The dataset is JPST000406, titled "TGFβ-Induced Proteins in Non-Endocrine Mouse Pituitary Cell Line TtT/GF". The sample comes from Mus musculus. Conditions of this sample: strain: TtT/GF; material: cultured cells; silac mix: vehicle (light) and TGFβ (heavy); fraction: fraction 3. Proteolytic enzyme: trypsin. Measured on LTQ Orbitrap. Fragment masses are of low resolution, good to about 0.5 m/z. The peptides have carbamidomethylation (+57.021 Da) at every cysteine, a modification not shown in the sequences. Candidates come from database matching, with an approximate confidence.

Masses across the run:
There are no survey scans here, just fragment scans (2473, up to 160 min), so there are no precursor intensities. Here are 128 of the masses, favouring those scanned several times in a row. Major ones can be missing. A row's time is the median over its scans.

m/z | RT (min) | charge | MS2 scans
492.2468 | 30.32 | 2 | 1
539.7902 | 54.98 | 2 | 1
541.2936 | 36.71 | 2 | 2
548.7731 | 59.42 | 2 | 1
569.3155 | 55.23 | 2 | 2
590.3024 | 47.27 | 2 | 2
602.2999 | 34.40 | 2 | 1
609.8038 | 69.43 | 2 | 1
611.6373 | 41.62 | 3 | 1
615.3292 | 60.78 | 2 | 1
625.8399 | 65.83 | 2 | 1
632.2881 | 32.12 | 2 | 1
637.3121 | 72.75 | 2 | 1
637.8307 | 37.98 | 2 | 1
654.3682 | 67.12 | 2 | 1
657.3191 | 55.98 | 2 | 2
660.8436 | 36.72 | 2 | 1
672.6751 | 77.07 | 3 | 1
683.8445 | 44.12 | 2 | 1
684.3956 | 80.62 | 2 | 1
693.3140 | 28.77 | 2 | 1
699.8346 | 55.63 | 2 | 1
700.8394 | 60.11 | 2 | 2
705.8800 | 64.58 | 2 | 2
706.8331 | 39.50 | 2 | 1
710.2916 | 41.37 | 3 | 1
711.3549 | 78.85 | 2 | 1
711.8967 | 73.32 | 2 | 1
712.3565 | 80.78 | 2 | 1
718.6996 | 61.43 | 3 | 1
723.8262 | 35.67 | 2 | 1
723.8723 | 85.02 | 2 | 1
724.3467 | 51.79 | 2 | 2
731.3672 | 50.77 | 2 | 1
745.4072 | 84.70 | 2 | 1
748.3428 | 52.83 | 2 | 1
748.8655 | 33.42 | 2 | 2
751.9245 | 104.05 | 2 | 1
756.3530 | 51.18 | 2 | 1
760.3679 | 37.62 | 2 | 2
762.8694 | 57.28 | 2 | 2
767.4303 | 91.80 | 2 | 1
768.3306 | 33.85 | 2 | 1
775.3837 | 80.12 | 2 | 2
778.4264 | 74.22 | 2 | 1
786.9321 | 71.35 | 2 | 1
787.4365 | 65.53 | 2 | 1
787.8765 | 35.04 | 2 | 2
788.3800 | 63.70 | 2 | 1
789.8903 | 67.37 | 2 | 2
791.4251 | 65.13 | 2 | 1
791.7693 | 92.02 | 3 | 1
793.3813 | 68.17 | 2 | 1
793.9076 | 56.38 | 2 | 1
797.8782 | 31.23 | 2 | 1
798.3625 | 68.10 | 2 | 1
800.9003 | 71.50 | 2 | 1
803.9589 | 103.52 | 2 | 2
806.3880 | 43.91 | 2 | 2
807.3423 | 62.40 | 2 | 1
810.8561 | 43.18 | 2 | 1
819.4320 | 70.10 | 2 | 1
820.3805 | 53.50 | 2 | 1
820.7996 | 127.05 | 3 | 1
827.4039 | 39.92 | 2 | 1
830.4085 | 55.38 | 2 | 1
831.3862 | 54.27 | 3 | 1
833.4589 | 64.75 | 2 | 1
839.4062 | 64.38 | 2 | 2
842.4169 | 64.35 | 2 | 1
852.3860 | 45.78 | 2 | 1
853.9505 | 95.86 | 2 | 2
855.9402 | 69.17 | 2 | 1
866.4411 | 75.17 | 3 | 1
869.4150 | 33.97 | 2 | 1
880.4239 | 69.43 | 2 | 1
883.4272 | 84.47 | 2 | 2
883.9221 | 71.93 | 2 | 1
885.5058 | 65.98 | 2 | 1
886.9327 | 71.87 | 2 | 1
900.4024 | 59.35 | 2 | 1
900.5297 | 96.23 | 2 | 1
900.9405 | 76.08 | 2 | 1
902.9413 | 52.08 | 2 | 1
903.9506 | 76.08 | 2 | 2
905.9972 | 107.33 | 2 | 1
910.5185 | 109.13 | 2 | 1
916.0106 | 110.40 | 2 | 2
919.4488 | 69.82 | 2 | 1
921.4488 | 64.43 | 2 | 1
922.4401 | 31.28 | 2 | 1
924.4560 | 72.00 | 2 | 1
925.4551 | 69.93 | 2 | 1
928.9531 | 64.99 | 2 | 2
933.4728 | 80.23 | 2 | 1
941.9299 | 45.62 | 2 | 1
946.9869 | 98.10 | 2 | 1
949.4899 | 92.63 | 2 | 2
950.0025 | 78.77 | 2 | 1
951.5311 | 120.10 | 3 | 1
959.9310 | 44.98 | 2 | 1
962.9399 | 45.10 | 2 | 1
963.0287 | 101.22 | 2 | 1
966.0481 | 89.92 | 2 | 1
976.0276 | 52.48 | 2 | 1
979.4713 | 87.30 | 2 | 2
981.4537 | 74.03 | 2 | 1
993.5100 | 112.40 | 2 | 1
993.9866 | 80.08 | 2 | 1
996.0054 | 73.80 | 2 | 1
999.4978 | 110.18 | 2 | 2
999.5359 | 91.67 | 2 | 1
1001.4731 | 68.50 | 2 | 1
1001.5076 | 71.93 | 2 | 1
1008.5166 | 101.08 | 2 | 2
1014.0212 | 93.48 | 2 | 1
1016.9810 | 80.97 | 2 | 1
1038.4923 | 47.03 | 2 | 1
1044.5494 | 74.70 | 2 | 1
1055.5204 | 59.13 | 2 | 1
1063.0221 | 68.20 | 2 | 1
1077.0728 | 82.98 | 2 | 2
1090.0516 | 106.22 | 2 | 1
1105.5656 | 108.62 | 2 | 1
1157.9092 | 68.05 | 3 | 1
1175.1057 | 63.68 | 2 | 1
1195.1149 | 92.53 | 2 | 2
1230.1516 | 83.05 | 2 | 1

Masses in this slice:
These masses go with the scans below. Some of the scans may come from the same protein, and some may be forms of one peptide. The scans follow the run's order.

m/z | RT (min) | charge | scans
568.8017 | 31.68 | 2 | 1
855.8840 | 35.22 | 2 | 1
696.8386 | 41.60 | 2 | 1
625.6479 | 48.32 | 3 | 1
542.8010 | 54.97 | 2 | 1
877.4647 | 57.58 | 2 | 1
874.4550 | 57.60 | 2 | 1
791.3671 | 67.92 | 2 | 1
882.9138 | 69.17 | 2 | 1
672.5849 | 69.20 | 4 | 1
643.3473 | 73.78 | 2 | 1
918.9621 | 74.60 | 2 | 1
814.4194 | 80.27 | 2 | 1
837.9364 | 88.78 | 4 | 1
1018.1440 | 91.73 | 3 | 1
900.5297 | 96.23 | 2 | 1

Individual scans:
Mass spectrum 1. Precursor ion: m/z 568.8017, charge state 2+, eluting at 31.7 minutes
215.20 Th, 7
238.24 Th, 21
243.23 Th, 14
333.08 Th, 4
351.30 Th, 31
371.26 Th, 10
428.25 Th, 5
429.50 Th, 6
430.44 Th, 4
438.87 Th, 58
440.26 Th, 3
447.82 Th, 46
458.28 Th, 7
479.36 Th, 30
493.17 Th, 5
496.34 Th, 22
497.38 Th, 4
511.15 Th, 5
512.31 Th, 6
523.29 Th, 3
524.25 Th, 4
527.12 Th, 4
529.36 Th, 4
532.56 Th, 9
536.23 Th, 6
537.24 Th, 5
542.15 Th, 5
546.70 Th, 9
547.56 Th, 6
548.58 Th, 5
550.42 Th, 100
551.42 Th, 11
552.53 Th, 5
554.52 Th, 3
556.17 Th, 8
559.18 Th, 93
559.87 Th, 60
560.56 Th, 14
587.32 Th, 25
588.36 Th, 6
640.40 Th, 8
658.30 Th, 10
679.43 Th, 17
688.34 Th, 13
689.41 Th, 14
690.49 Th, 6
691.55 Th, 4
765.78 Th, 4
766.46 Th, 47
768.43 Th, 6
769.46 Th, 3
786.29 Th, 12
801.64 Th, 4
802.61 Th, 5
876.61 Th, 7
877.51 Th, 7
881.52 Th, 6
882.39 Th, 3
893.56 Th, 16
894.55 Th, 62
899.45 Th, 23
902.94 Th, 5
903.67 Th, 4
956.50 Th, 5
Putative peptide: LEQSEAQLGR[+6.0201]
Estimated confidence: very high
Peak assignments: y5 = 550.42; y8 = 894.55; p-18(2+) = 559.87; y7 = 766.46; y8(2+) = 447.82; y3 = 351.30; y4 = 479.36; b5 = 587.32; b8 = 899.45; y2 = 238.24; y6 = 679.43; b2 = 243.23; b7 = 786.29; y5 M+1 = 551.42; b6 = 658.30; b3 = 371.26; b6-18 = 640.40; a2 = 215.20; b4 = 458.28; y8-18 = 876.61; b8-18 = 881.52; y9(2+) = 512.31; b5 M+1 = 588.36; b7-18 = 768.43; b9 = 956.50; b4-18 = 440.26

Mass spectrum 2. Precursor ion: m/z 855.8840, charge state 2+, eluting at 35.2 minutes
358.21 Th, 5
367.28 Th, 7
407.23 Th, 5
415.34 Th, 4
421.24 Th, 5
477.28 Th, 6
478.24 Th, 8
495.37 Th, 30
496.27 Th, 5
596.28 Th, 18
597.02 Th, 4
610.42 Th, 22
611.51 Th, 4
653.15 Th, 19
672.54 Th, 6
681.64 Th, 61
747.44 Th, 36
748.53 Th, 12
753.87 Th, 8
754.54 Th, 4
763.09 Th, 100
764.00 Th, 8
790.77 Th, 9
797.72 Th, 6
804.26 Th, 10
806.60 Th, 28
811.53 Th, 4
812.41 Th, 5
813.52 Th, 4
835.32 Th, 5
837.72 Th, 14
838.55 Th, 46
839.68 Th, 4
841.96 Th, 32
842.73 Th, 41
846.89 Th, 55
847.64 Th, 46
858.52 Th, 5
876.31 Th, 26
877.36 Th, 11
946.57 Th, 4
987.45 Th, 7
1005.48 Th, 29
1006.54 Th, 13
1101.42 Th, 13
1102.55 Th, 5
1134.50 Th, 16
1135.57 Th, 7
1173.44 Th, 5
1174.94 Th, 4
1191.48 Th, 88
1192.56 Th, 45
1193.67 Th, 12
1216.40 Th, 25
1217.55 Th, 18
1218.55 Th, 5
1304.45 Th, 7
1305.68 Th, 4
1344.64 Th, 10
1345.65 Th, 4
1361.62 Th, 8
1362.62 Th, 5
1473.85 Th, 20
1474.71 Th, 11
Putative peptide: VSYGIGEEEHDQEGR[+6.0201]
Estimated confidence: very high
Peak assignments: y13(2+) = 763.09; y10 = 1191.48; y12(2+) = 681.64; p-18(2+) = 846.89; y10 M+1 = 1192.56; y6 = 747.44; y4 = 495.37; y8 = 1005.48; y14(2+) = 806.60; y7 = 876.31; b11 = 1216.40; y5 = 610.42; b13 = 1473.85; y11(2+) = 653.15; b11 M+1 = 1217.55; y10(2+) = 596.28; y9 = 1134.50; y8 M+1 = 1006.54; b10 = 1101.42; y6 M+1 = 748.53; b13 M+1 = 1474.71; y7 M+1 = 877.36; b12 = 1344.64; y4-17 = 478.24; y12 = 1361.62; y3 = 367.28; y9 M+1 = 1135.57; y8-18 = 987.45; y11 = 1304.45; y4-18 = 477.28; b10 M+1 = 1102.55; y4 M+1 = 496.27; y10-18 = 1173.44; y7-18 = 858.52; y12 M+1 = 1362.62; b8 = 835.32; b4 = 407.23; b12 M+1 = 1345.65; y5 M+1 = 611.51; b9-18 = 946.57

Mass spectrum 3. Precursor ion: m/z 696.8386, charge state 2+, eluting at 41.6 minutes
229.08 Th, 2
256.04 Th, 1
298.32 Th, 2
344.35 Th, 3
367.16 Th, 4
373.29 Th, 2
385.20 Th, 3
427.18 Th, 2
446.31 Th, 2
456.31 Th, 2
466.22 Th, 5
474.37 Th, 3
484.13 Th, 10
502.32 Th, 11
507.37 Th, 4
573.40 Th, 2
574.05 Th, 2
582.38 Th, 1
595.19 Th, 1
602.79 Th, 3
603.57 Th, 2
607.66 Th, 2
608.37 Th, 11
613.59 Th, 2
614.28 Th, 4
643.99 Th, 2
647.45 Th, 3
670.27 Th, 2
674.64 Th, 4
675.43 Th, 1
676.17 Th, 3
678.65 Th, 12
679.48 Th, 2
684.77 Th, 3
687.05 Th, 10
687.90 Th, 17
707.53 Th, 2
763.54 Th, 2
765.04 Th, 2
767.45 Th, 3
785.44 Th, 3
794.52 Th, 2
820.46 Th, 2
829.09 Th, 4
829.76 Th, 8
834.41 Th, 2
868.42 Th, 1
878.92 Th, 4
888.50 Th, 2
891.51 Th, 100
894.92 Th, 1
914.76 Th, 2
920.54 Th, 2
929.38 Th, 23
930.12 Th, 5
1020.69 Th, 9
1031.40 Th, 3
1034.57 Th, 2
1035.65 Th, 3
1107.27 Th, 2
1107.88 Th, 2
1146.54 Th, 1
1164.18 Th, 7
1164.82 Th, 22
Putative peptide: VEGSEPSVTYYR[+6.0201]
Estimated confidence: very high
Peak assignments: y7 = 891.51; y10 = 1164.82; p-18(2+) = 687.90; b5 = 502.32; y4 = 608.37; y8 = 1020.69; y3 = 507.37; y2 = 344.35; b8 = 785.44; a5 = 474.37; b8-18 = 767.45; y11(2+) = 647.45; y6 = 794.52; b2 = 229.08; y7(2+) = 446.31

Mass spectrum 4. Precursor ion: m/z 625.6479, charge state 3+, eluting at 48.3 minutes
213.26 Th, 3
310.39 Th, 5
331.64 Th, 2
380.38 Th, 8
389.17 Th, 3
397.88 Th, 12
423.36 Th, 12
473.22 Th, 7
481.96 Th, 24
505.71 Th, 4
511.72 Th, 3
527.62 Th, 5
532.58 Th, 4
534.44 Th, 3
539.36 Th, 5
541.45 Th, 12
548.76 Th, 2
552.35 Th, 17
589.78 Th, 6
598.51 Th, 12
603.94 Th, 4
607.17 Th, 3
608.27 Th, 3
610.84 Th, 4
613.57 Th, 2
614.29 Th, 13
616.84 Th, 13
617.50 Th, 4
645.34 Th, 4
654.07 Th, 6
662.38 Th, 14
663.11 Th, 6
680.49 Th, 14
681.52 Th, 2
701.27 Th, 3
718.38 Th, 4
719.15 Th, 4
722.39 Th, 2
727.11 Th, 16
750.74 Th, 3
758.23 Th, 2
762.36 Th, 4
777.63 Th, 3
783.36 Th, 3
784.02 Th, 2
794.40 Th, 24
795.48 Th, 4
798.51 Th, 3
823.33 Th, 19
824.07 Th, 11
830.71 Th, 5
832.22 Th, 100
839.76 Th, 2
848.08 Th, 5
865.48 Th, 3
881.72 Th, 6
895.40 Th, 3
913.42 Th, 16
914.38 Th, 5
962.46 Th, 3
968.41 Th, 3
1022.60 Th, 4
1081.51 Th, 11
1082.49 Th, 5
Putative peptide: IVYGHLDDPANQEIER[+6.0201]
Estimated confidence: very high
Peak assignments: y14(2+) = 832.22; y8(2+) = 481.96; y6 = 794.40; y4 = 552.35; b13(2+) = 727.11; b8 = 913.42; y5 = 680.49; b12(2+) or y5-18 = 662.38; y3 = 423.36; y6(2+) = 397.88; b10(2+) = 541.45; b11(2+) = 598.51; b10 = 1081.51; b8 M+1 = 914.38; b10 M+1 = 1082.49; b15(2+) = 848.08; y9(2+) = 539.36; y6 M+1 = 795.48; y8 = 962.46; b14(2+) = 783.36; b7 = 798.51; b2 = 213.26; y7 = 865.48; y5 M+1 = 681.52

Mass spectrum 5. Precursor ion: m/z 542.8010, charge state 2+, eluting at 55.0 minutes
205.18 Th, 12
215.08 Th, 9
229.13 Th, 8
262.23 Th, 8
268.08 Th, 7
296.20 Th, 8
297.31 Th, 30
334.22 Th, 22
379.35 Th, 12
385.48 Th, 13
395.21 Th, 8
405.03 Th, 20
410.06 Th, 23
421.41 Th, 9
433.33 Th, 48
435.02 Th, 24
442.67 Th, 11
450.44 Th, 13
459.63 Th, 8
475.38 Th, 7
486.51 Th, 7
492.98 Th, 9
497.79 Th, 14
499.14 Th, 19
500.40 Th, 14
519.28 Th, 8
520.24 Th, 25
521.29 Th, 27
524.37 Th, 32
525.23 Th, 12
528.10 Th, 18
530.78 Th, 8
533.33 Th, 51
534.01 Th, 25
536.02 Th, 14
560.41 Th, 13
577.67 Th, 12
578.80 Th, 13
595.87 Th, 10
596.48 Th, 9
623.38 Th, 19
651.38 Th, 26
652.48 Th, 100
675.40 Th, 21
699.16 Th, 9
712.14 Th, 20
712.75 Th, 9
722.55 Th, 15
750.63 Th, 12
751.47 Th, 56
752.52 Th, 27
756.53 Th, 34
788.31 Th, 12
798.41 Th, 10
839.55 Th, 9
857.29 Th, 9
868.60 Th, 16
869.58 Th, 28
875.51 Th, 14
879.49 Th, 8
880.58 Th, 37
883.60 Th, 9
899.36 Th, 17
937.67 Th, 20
Putative peptide: FGEVLEISGK[+6.0201]
Estimated confidence: very high
Peak assignments: y6 = 652.48; y7 = 751.47; p-18(2+) = 533.33; b4 = 433.33; y8 = 880.58; y3 = 297.31; y7 M+1 = 752.52; b3 = 334.22; b6 = 675.40; y9 = 937.67; b8 = 875.51; b2 = 205.18; b7 = 788.31

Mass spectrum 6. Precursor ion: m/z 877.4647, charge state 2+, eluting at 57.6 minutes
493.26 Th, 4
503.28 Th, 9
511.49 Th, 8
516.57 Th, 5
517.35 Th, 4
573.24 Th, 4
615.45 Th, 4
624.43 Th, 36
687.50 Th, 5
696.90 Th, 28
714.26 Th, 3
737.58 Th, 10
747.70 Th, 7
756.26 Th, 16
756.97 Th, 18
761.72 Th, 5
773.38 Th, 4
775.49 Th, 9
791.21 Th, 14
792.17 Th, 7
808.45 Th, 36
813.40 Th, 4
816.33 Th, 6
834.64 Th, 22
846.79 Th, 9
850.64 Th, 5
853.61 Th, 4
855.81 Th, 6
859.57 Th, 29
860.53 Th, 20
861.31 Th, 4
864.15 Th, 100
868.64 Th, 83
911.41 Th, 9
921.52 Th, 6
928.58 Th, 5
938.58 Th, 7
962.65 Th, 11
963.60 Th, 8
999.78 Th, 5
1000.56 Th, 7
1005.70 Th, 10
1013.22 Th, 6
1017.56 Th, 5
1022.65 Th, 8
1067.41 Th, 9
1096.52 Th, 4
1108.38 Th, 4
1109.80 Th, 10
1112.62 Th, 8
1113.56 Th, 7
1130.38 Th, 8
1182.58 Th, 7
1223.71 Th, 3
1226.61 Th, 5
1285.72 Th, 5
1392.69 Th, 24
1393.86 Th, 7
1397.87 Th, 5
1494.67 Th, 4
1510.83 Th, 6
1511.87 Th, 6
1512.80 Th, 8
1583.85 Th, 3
Putative peptide: QLDSSNSTIAILQTEK[+6.0201]
Estimated confidence: very high
Peak assignments: p-18(2+) = 868.64; y7 = 808.45; y5 = 624.43; y14(2+) = 756.97; y6 = 737.58; y10 = 1109.80; y9-17 = 1005.70; a5 = 503.28; y4 = 511.49; y9 = 1022.65; b11-18 = 1112.62; y14 = 1512.80; b10-17 = 1000.56; y8 = 921.52; b8-17 = 816.33; b9-18 = 928.58; y13 = 1397.87; b12-17 = 1226.61; b10 = 1017.56; y4-18 = 493.26; b15-18 = 1583.85; b7-18 = 714.26; y11 = 1223.71

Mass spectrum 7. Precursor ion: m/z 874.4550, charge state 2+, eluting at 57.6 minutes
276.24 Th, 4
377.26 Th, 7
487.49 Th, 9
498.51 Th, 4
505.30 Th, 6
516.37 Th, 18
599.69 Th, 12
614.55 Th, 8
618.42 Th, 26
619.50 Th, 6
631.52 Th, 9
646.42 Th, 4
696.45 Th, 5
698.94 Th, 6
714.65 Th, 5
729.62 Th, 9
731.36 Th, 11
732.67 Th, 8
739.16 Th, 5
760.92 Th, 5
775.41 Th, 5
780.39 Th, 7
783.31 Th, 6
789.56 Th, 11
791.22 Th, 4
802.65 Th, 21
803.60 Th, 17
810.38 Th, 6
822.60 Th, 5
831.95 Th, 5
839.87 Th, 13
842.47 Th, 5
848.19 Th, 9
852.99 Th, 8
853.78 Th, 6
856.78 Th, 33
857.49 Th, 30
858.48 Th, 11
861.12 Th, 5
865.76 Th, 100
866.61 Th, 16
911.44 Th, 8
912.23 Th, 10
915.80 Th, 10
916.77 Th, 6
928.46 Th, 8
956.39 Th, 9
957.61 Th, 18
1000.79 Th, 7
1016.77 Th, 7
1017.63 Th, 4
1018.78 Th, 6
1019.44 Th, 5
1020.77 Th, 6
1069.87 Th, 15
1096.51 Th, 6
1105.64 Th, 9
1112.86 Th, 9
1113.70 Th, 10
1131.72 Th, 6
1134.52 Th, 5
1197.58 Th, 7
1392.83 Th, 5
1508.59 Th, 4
Relative to scan 6, the neutral mass is about 6.02 Da lighter. Shifted by that mass: scan 6's y4 to 505.30, y5 to 618.42, y6 to 731.36, y7 to 802.65, y8 to 915.80.
Putative peptide: QLDSSNSTIAILQTEK
Estimated confidence: very high
Peak assignments: p-18(2+) = 865.76; y5 = 618.42; y7 = 802.65; y6 = 731.36; y8 = 915.80; b11-17 = 1113.70; b11-18 = 1112.86; y4-18 = 487.49; b7 = 732.67; b9-18 = 928.46; y3 = 377.26; y9 = 1016.77; y4 = 505.30; y8 M+1 = 916.77; y5 M+1 = 619.50; y13(2+) = 696.45; y2 = 276.24

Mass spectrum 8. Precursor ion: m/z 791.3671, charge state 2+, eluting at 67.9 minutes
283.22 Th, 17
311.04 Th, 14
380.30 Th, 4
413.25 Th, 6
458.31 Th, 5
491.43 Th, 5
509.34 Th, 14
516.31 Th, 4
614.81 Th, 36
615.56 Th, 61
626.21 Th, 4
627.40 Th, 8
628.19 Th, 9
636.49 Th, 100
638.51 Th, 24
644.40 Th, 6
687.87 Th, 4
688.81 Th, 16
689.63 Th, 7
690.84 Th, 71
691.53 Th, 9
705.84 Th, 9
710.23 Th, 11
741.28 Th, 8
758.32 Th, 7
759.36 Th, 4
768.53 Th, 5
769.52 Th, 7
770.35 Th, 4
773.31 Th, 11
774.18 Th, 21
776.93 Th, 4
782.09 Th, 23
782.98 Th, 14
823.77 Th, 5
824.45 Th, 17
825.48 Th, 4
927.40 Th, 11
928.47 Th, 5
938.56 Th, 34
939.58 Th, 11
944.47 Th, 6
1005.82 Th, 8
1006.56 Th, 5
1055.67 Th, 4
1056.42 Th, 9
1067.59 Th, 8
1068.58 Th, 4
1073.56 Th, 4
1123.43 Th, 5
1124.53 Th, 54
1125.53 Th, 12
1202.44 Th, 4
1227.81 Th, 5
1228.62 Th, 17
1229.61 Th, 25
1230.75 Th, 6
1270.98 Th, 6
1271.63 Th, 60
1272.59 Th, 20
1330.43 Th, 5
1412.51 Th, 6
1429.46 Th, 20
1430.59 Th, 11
Putative peptide: YFFGENWEEQVK[+6.0201]
Estimated confidence: very high
Peak assignments: y10(2+) = 636.49; y10 = 1271.63; y9 = 1124.53; y7 = 938.56; y5 = 638.51; y10 M+1 = 1272.59; y6 = 824.45; a2 = 283.22; y4 = 509.34; b2 = 311.04; y9 M+1 = 1125.53; y7 M+1 = 939.58; b7-17 = 927.40; b8-17 = 1056.42; y8 = 1067.59; b6-17 = 741.28; b6 = 758.32; b7 = 944.47; b5 = 644.40; b11-17 = 1412.51; b10 = 1330.43; y4-18 = 491.43; b7-17 M+1 = 928.47; b3 = 458.31; b6 M+1 = 759.36; b9 = 1202.44; y8 M+1 = 1068.58; b8 = 1073.56; y3 = 380.30; y6 M+1 = 825.48; b5-18 = 626.21

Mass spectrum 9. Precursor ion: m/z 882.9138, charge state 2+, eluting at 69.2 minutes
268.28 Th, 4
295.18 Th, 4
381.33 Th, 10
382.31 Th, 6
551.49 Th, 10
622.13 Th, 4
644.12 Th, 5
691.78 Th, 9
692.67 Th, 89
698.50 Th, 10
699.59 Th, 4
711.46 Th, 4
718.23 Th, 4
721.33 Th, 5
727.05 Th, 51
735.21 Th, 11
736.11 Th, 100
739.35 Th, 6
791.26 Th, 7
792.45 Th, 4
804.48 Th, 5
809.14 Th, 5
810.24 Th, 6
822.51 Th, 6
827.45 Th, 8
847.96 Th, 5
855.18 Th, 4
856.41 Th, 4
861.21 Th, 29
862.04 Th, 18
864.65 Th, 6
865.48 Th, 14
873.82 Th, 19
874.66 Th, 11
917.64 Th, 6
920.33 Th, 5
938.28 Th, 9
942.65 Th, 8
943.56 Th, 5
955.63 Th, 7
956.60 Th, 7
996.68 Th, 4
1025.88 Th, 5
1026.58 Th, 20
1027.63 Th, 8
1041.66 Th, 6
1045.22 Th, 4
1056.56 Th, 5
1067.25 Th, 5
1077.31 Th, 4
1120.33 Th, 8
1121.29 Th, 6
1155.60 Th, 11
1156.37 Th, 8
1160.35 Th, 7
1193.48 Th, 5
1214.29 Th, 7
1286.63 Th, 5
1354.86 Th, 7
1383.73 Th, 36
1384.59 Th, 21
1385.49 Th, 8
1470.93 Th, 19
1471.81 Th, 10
Putative peptide: YMSPMEAQEFGILDK[+6.0201]
Estimated confidence: very high
Peak assignments: y13(2+) = 736.11; y12(2+) = 692.67; y13-18(2+) = 727.05; y12 = 1383.73; y9 = 1026.58; y13 = 1470.93; p-18(2+) = 873.82; y10 = 1155.60; y5 = 551.49; y13 M+1 = 1471.81; y3 = 381.33; y6 = 698.50; b8 = 938.28; y7 = 827.45; y9 M+1 = 1027.63; y8 = 955.63; b7 = 810.24; b6 = 739.35; b6-18 = 721.33; y11 = 1286.63; b8-18 = 920.33; y6 M+1 = 699.59; y2 = 268.28; b2 = 295.18; a6 = 711.46

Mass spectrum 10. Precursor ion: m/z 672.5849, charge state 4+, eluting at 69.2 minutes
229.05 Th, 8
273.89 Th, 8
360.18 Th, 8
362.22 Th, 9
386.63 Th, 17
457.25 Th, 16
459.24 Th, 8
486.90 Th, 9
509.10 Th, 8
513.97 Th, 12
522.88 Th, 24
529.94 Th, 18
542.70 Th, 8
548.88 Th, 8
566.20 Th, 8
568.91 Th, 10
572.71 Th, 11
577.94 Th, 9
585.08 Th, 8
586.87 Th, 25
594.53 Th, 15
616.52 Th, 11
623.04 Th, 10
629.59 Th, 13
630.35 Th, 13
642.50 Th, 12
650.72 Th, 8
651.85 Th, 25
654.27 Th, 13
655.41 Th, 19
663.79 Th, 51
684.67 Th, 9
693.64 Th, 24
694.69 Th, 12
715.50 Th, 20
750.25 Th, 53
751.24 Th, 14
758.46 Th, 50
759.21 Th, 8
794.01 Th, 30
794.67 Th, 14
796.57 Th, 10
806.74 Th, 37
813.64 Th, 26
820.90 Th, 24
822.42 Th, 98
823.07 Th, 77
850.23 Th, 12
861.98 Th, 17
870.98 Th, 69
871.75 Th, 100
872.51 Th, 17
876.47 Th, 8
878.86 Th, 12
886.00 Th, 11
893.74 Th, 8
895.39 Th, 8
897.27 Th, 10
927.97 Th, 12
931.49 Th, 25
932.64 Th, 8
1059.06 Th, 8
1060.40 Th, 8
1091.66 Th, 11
Putative peptide: TFEHVTSEIGAEEAEEVGVEHLLR[+6.0201]
Estimated confidence: high
Peak assignments: y15(2+) = 822.42; y13(2+) = 758.46; y14(2+) = 794.01; b11(2+) = 586.87; b8 = 931.49; b9(2+) = 522.88; y5-18 = 655.41; y11(2+) or y17(3+) = 629.59; b12-18(2+) = 642.50; y16(2+) = 878.86; b3-18 = 360.18; b8 M+1 = 932.64; y15(3+) = 548.88

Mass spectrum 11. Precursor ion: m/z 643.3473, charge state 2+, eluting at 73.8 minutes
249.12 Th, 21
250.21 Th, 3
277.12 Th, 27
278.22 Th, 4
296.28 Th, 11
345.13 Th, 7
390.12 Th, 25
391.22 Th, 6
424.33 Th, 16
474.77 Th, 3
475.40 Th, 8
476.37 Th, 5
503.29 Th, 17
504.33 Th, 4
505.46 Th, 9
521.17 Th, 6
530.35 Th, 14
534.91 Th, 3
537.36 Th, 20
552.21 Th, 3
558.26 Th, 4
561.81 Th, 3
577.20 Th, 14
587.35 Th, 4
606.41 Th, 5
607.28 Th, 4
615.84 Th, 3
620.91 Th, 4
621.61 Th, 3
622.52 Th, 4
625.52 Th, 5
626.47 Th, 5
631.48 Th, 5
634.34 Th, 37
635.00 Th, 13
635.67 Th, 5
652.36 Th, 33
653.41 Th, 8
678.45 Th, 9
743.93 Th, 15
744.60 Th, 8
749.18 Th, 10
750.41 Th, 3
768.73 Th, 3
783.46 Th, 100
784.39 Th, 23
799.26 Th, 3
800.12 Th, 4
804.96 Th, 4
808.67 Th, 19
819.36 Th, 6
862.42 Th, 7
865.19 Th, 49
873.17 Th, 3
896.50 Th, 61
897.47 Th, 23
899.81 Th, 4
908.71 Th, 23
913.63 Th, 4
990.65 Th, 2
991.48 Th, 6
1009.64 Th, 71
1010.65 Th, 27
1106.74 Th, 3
Putative peptide: YLLLMDLQDR[+6.0201]
Estimated confidence: very high
Peak assignments: y6 = 783.46; y8 = 1009.64; y7 = 896.50; y5 = 652.36; y8 M+1 = 1010.65; b2 = 277.12; b3 = 390.12; y7 M+1 = 897.47; y6 M+1 = 784.39; a2 = 249.12; y4 = 537.36; b4 = 503.29; y3 = 424.33; y2 = 296.28; b6 = 749.18; y8(2+) = 505.46; a4 = 475.40; y5 M+1 = 653.41; b7 = 862.42; b3 M+1 = 391.22; y8-18 = 991.48; a5 = 606.41; b4 M+1 = 504.33; y9(2+) = 561.81; b8 = 990.65

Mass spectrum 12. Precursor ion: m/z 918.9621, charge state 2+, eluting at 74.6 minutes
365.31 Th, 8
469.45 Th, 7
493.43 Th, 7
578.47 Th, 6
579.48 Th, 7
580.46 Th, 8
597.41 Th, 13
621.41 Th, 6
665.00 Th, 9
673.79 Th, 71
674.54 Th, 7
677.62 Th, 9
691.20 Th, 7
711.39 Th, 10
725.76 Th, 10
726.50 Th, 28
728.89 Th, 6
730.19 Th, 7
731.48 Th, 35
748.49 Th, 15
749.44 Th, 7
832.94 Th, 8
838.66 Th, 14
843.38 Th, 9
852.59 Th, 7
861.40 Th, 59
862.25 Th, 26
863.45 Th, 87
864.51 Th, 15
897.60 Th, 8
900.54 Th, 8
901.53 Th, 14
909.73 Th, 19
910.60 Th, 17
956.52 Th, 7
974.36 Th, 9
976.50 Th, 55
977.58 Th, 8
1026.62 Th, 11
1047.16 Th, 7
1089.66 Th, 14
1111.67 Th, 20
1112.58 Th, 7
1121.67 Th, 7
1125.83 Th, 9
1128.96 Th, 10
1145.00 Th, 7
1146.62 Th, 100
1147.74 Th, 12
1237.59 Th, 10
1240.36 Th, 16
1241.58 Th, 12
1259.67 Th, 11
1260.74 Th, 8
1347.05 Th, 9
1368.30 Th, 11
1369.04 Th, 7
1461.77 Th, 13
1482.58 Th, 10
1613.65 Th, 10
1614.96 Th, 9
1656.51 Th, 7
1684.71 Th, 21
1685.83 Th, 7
Putative peptide: DFIDSLGLLHEQNMAK[+6.0201]
Estimated confidence: very high
Peak assignments: y10 = 1146.62; y7 = 863.45; y12(2+) = 673.79; b8 = 861.40; y8 = 976.50; y13(2+) = 731.48; y6 = 726.50; b8 M+1 = 862.25; b15 = 1684.71; b10 = 1111.67; p-18(2+) = 909.73; y7 M+1 = 864.51; b7 = 748.49; y9 = 1089.66; y13 = 1461.77; y5 = 597.41; y10 M+1 = 1147.74; y11 = 1259.67; b13 = 1482.58; b14 = 1613.65; b8-18 = 843.38; y12-18(2+) = 665.00; b9 = 974.36; y8 M+1 = 977.58; y11 M+1 = 1260.74; y5-18 = 579.48; b7 M+1 = 749.44; b7-18 = 730.19; b15 M+1 = 1685.83; y15-18(2+) = 852.59; b9-18 = 956.52; y4 = 469.45; b10 M+1 = 1112.58; b6 = 691.20; b5 = 578.47

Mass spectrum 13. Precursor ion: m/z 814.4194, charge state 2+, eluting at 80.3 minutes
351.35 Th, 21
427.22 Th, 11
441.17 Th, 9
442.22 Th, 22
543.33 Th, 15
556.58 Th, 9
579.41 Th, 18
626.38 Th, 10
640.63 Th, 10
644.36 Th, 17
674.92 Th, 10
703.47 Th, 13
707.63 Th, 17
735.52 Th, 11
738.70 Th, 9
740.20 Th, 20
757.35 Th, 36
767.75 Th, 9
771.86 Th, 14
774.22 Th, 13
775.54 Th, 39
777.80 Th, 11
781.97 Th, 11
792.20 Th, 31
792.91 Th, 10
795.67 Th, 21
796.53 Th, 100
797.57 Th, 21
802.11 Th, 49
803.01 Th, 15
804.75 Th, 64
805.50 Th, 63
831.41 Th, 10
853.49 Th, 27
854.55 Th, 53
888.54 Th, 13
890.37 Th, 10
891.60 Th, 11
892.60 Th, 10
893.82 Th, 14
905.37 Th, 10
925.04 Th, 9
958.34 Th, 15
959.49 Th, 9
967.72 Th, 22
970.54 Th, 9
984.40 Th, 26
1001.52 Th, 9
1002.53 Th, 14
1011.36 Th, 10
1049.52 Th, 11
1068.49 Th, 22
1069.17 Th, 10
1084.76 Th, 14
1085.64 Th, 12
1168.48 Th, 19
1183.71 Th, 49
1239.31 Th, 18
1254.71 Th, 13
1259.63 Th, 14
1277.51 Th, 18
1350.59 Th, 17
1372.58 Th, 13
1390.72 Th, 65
Putative peptide: ASNTADTLFQEVLGR[+6.0201]
Estimated confidence: very high
Peak assignments: b13 = 1390.72; p-18(2+) = 805.50; y7 = 854.55; y10 = 1183.71; b8-17 = 757.35; y8 = 967.72; y9 = 1068.49; y3 = 351.35; y5 = 579.41; b12 = 1277.51; y6 = 707.63; b7-17 = 644.36; b6-17 = 543.33; b12-18 = 1259.63; y11 = 1254.71; y13(2+) = 735.52; b10 = 1049.52; b5-18 = 427.22

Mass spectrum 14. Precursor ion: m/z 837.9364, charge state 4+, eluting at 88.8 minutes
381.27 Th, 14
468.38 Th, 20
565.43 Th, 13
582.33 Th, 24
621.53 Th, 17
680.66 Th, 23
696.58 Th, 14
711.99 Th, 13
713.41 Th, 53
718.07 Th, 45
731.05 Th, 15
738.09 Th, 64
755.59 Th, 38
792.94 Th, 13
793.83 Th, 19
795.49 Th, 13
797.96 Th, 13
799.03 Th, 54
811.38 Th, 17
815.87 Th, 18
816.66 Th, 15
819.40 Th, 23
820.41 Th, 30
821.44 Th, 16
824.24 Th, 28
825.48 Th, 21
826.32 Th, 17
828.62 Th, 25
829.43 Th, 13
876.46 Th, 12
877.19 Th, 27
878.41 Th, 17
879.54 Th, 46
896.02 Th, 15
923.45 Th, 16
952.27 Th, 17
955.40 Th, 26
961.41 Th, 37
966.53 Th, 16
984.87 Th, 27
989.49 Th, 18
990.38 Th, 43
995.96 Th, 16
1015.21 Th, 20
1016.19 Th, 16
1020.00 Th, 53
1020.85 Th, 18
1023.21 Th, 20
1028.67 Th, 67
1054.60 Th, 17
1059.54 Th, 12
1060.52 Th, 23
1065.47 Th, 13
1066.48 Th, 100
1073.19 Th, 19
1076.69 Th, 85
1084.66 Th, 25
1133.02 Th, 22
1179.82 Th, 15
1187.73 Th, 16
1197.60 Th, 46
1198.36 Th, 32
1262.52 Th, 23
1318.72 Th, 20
Putative peptide: IVK[+6.0201]PNGEK[+6.0201]PDEFESGISQALLELEMNSDLK[+6.0201]
Estimated confidence: very high
Peak assignments: b29(3+) = 1066.48; b20(2+) = 1076.69; b28(3+) = 1028.67; b22(3+) or y14(2+) = 799.03; y6 = 713.41; b19(2+) = 1020.00; y10 = 1197.60; b24(3+) = 879.54; b20(3+) = 718.07; b27(3+) = 990.38; y13(2+) = 755.59; b26(3+) = 961.41; b15(2+) = 820.41; b16(2+) = 877.19; y8 = 955.40; y9 = 1084.66; y5 = 582.33; b24(2+) = 1318.72; y4 = 468.38; y21(2+) = 1187.73; y3 = 381.27; y19(2+) = 1065.47

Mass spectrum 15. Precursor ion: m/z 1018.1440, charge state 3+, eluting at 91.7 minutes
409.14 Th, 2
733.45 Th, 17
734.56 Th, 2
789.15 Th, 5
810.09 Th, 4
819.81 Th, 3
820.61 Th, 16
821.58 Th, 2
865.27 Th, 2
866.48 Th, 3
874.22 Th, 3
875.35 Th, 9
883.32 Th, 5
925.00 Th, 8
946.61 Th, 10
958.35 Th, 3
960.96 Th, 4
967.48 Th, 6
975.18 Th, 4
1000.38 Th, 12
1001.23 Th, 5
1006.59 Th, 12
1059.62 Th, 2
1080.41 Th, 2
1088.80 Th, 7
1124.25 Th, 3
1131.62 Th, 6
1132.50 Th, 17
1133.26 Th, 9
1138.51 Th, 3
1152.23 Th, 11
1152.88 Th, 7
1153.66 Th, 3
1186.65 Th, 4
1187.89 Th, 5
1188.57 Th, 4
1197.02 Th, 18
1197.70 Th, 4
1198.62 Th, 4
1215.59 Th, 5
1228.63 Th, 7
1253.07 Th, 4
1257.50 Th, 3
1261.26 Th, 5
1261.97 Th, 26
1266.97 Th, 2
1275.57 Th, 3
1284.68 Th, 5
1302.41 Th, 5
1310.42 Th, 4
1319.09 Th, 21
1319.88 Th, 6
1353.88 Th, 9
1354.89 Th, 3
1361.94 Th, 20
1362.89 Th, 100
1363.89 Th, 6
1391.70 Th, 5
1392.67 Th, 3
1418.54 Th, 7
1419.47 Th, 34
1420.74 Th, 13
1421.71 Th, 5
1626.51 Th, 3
Putative peptide: TNISDEESEQATEMLVHNAQNLMQSVK[+6.0201]
Estimated confidence: very high
Peak assignments: y24(2+) = 1362.89; y25(2+) = 1419.47; y22(2+) = 1261.97; y23(2+) = 1319.09; y21(2+) = 1197.02; y20(2+) = 1132.50; y9-18 or b18-17(2+) = 1006.59; y25(3+) = 946.61; y24-18(2+) = 1353.88; y16(2+) = 925.00; b7 = 789.15; y14(2+) = 810.09; y11 = 1275.57; y10 = 1138.51

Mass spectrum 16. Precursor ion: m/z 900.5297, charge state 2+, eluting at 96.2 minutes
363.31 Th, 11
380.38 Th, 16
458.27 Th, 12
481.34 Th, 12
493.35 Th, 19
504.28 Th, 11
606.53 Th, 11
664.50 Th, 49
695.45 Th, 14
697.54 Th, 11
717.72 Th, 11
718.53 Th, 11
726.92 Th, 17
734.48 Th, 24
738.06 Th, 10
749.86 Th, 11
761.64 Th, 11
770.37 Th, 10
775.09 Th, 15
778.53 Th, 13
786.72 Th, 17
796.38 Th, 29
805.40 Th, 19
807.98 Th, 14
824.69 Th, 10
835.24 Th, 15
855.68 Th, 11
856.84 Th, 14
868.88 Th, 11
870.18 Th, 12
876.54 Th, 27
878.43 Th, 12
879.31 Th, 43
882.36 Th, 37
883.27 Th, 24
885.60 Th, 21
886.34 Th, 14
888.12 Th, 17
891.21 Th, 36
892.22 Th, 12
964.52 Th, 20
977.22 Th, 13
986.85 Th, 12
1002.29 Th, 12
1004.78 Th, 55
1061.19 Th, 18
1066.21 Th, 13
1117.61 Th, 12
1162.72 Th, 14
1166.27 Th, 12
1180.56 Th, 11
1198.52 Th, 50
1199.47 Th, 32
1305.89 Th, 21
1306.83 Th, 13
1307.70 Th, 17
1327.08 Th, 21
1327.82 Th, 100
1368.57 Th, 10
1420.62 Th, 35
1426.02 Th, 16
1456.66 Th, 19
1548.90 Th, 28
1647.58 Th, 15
Putative peptide: ETLEPLIQAAQLLQVK[+6.0201]
Estimated confidence: very high
Peak assignments: y12 = 1327.82; y9 = 1004.78; y12(2+) = 664.50; p-18(2+) = 891.21; b13 = 1420.62; b7 = 796.38; b14 = 1548.90; y8 = 876.54; y6 = 734.48; y4 = 493.35; y7 = 805.40; b12 = 1307.70; y3 = 380.38; y10 = 1117.61; y3-17 = 363.31; y5 = 606.53

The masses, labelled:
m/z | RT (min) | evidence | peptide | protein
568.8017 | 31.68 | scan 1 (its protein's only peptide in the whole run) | LEQSEAQLGR[+6.0201] | Cops5 (rests on one peptide)
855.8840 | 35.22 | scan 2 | VSYGIGEEEHDQEGR[+6.0201] | Apex1
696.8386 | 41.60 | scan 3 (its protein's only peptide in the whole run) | VEGSEPSVTYYR[+6.0201] | Cyb5b (rests on one peptide)
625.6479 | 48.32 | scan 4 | IVYGHLDDPANQEIER[+6.0201] | Aco2
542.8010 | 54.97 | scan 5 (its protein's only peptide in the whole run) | FGEVLEISGK[+6.0201] | Pdcl3 (rests on one peptide)
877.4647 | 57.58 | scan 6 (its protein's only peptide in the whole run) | QLDSSNSTIAILQTEK[+6.0201] | Uso1 (rests on one peptide)
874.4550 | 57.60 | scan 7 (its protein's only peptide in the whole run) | QLDSSNSTIAILQTEK | Uso1 (rests on one peptide)
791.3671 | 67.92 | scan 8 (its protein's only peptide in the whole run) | YFFGENWEEQVK[+6.0201] | Hmox2 (rests on one peptide)
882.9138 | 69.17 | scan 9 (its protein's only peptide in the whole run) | YMSPMEAQEFGILDK[+6.0201] | Clpp (rests on one peptide)
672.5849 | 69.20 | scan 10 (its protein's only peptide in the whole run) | TFEHVTSEIGAEEAEEVGVEHLLR[+6.0201] | Psmd7 (rests on one peptide)
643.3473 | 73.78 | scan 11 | YLLLMDLQDR[+6.0201] | Me1
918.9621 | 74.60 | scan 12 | DFIDSLGLLHEQNMAK[+6.0201] | Eif3m
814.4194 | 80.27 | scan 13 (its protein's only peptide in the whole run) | ASNTADTLFQEVLGR[+6.0201] | Exoc2 (rests on one peptide)
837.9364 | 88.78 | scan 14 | IVK[+6.0201]PNGEK[+6.0201]PDEFESGISQALLELEMNSDLK[+6.0201] | Rps7
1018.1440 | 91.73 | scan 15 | TNISDEESEQATEMLVHNAQNLMQSVK[+6.0201] | Vcl
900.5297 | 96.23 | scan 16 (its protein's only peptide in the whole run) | ETLEPLIQAAQLLQVK[+6.0201] | Myo5a (rests on one peptide)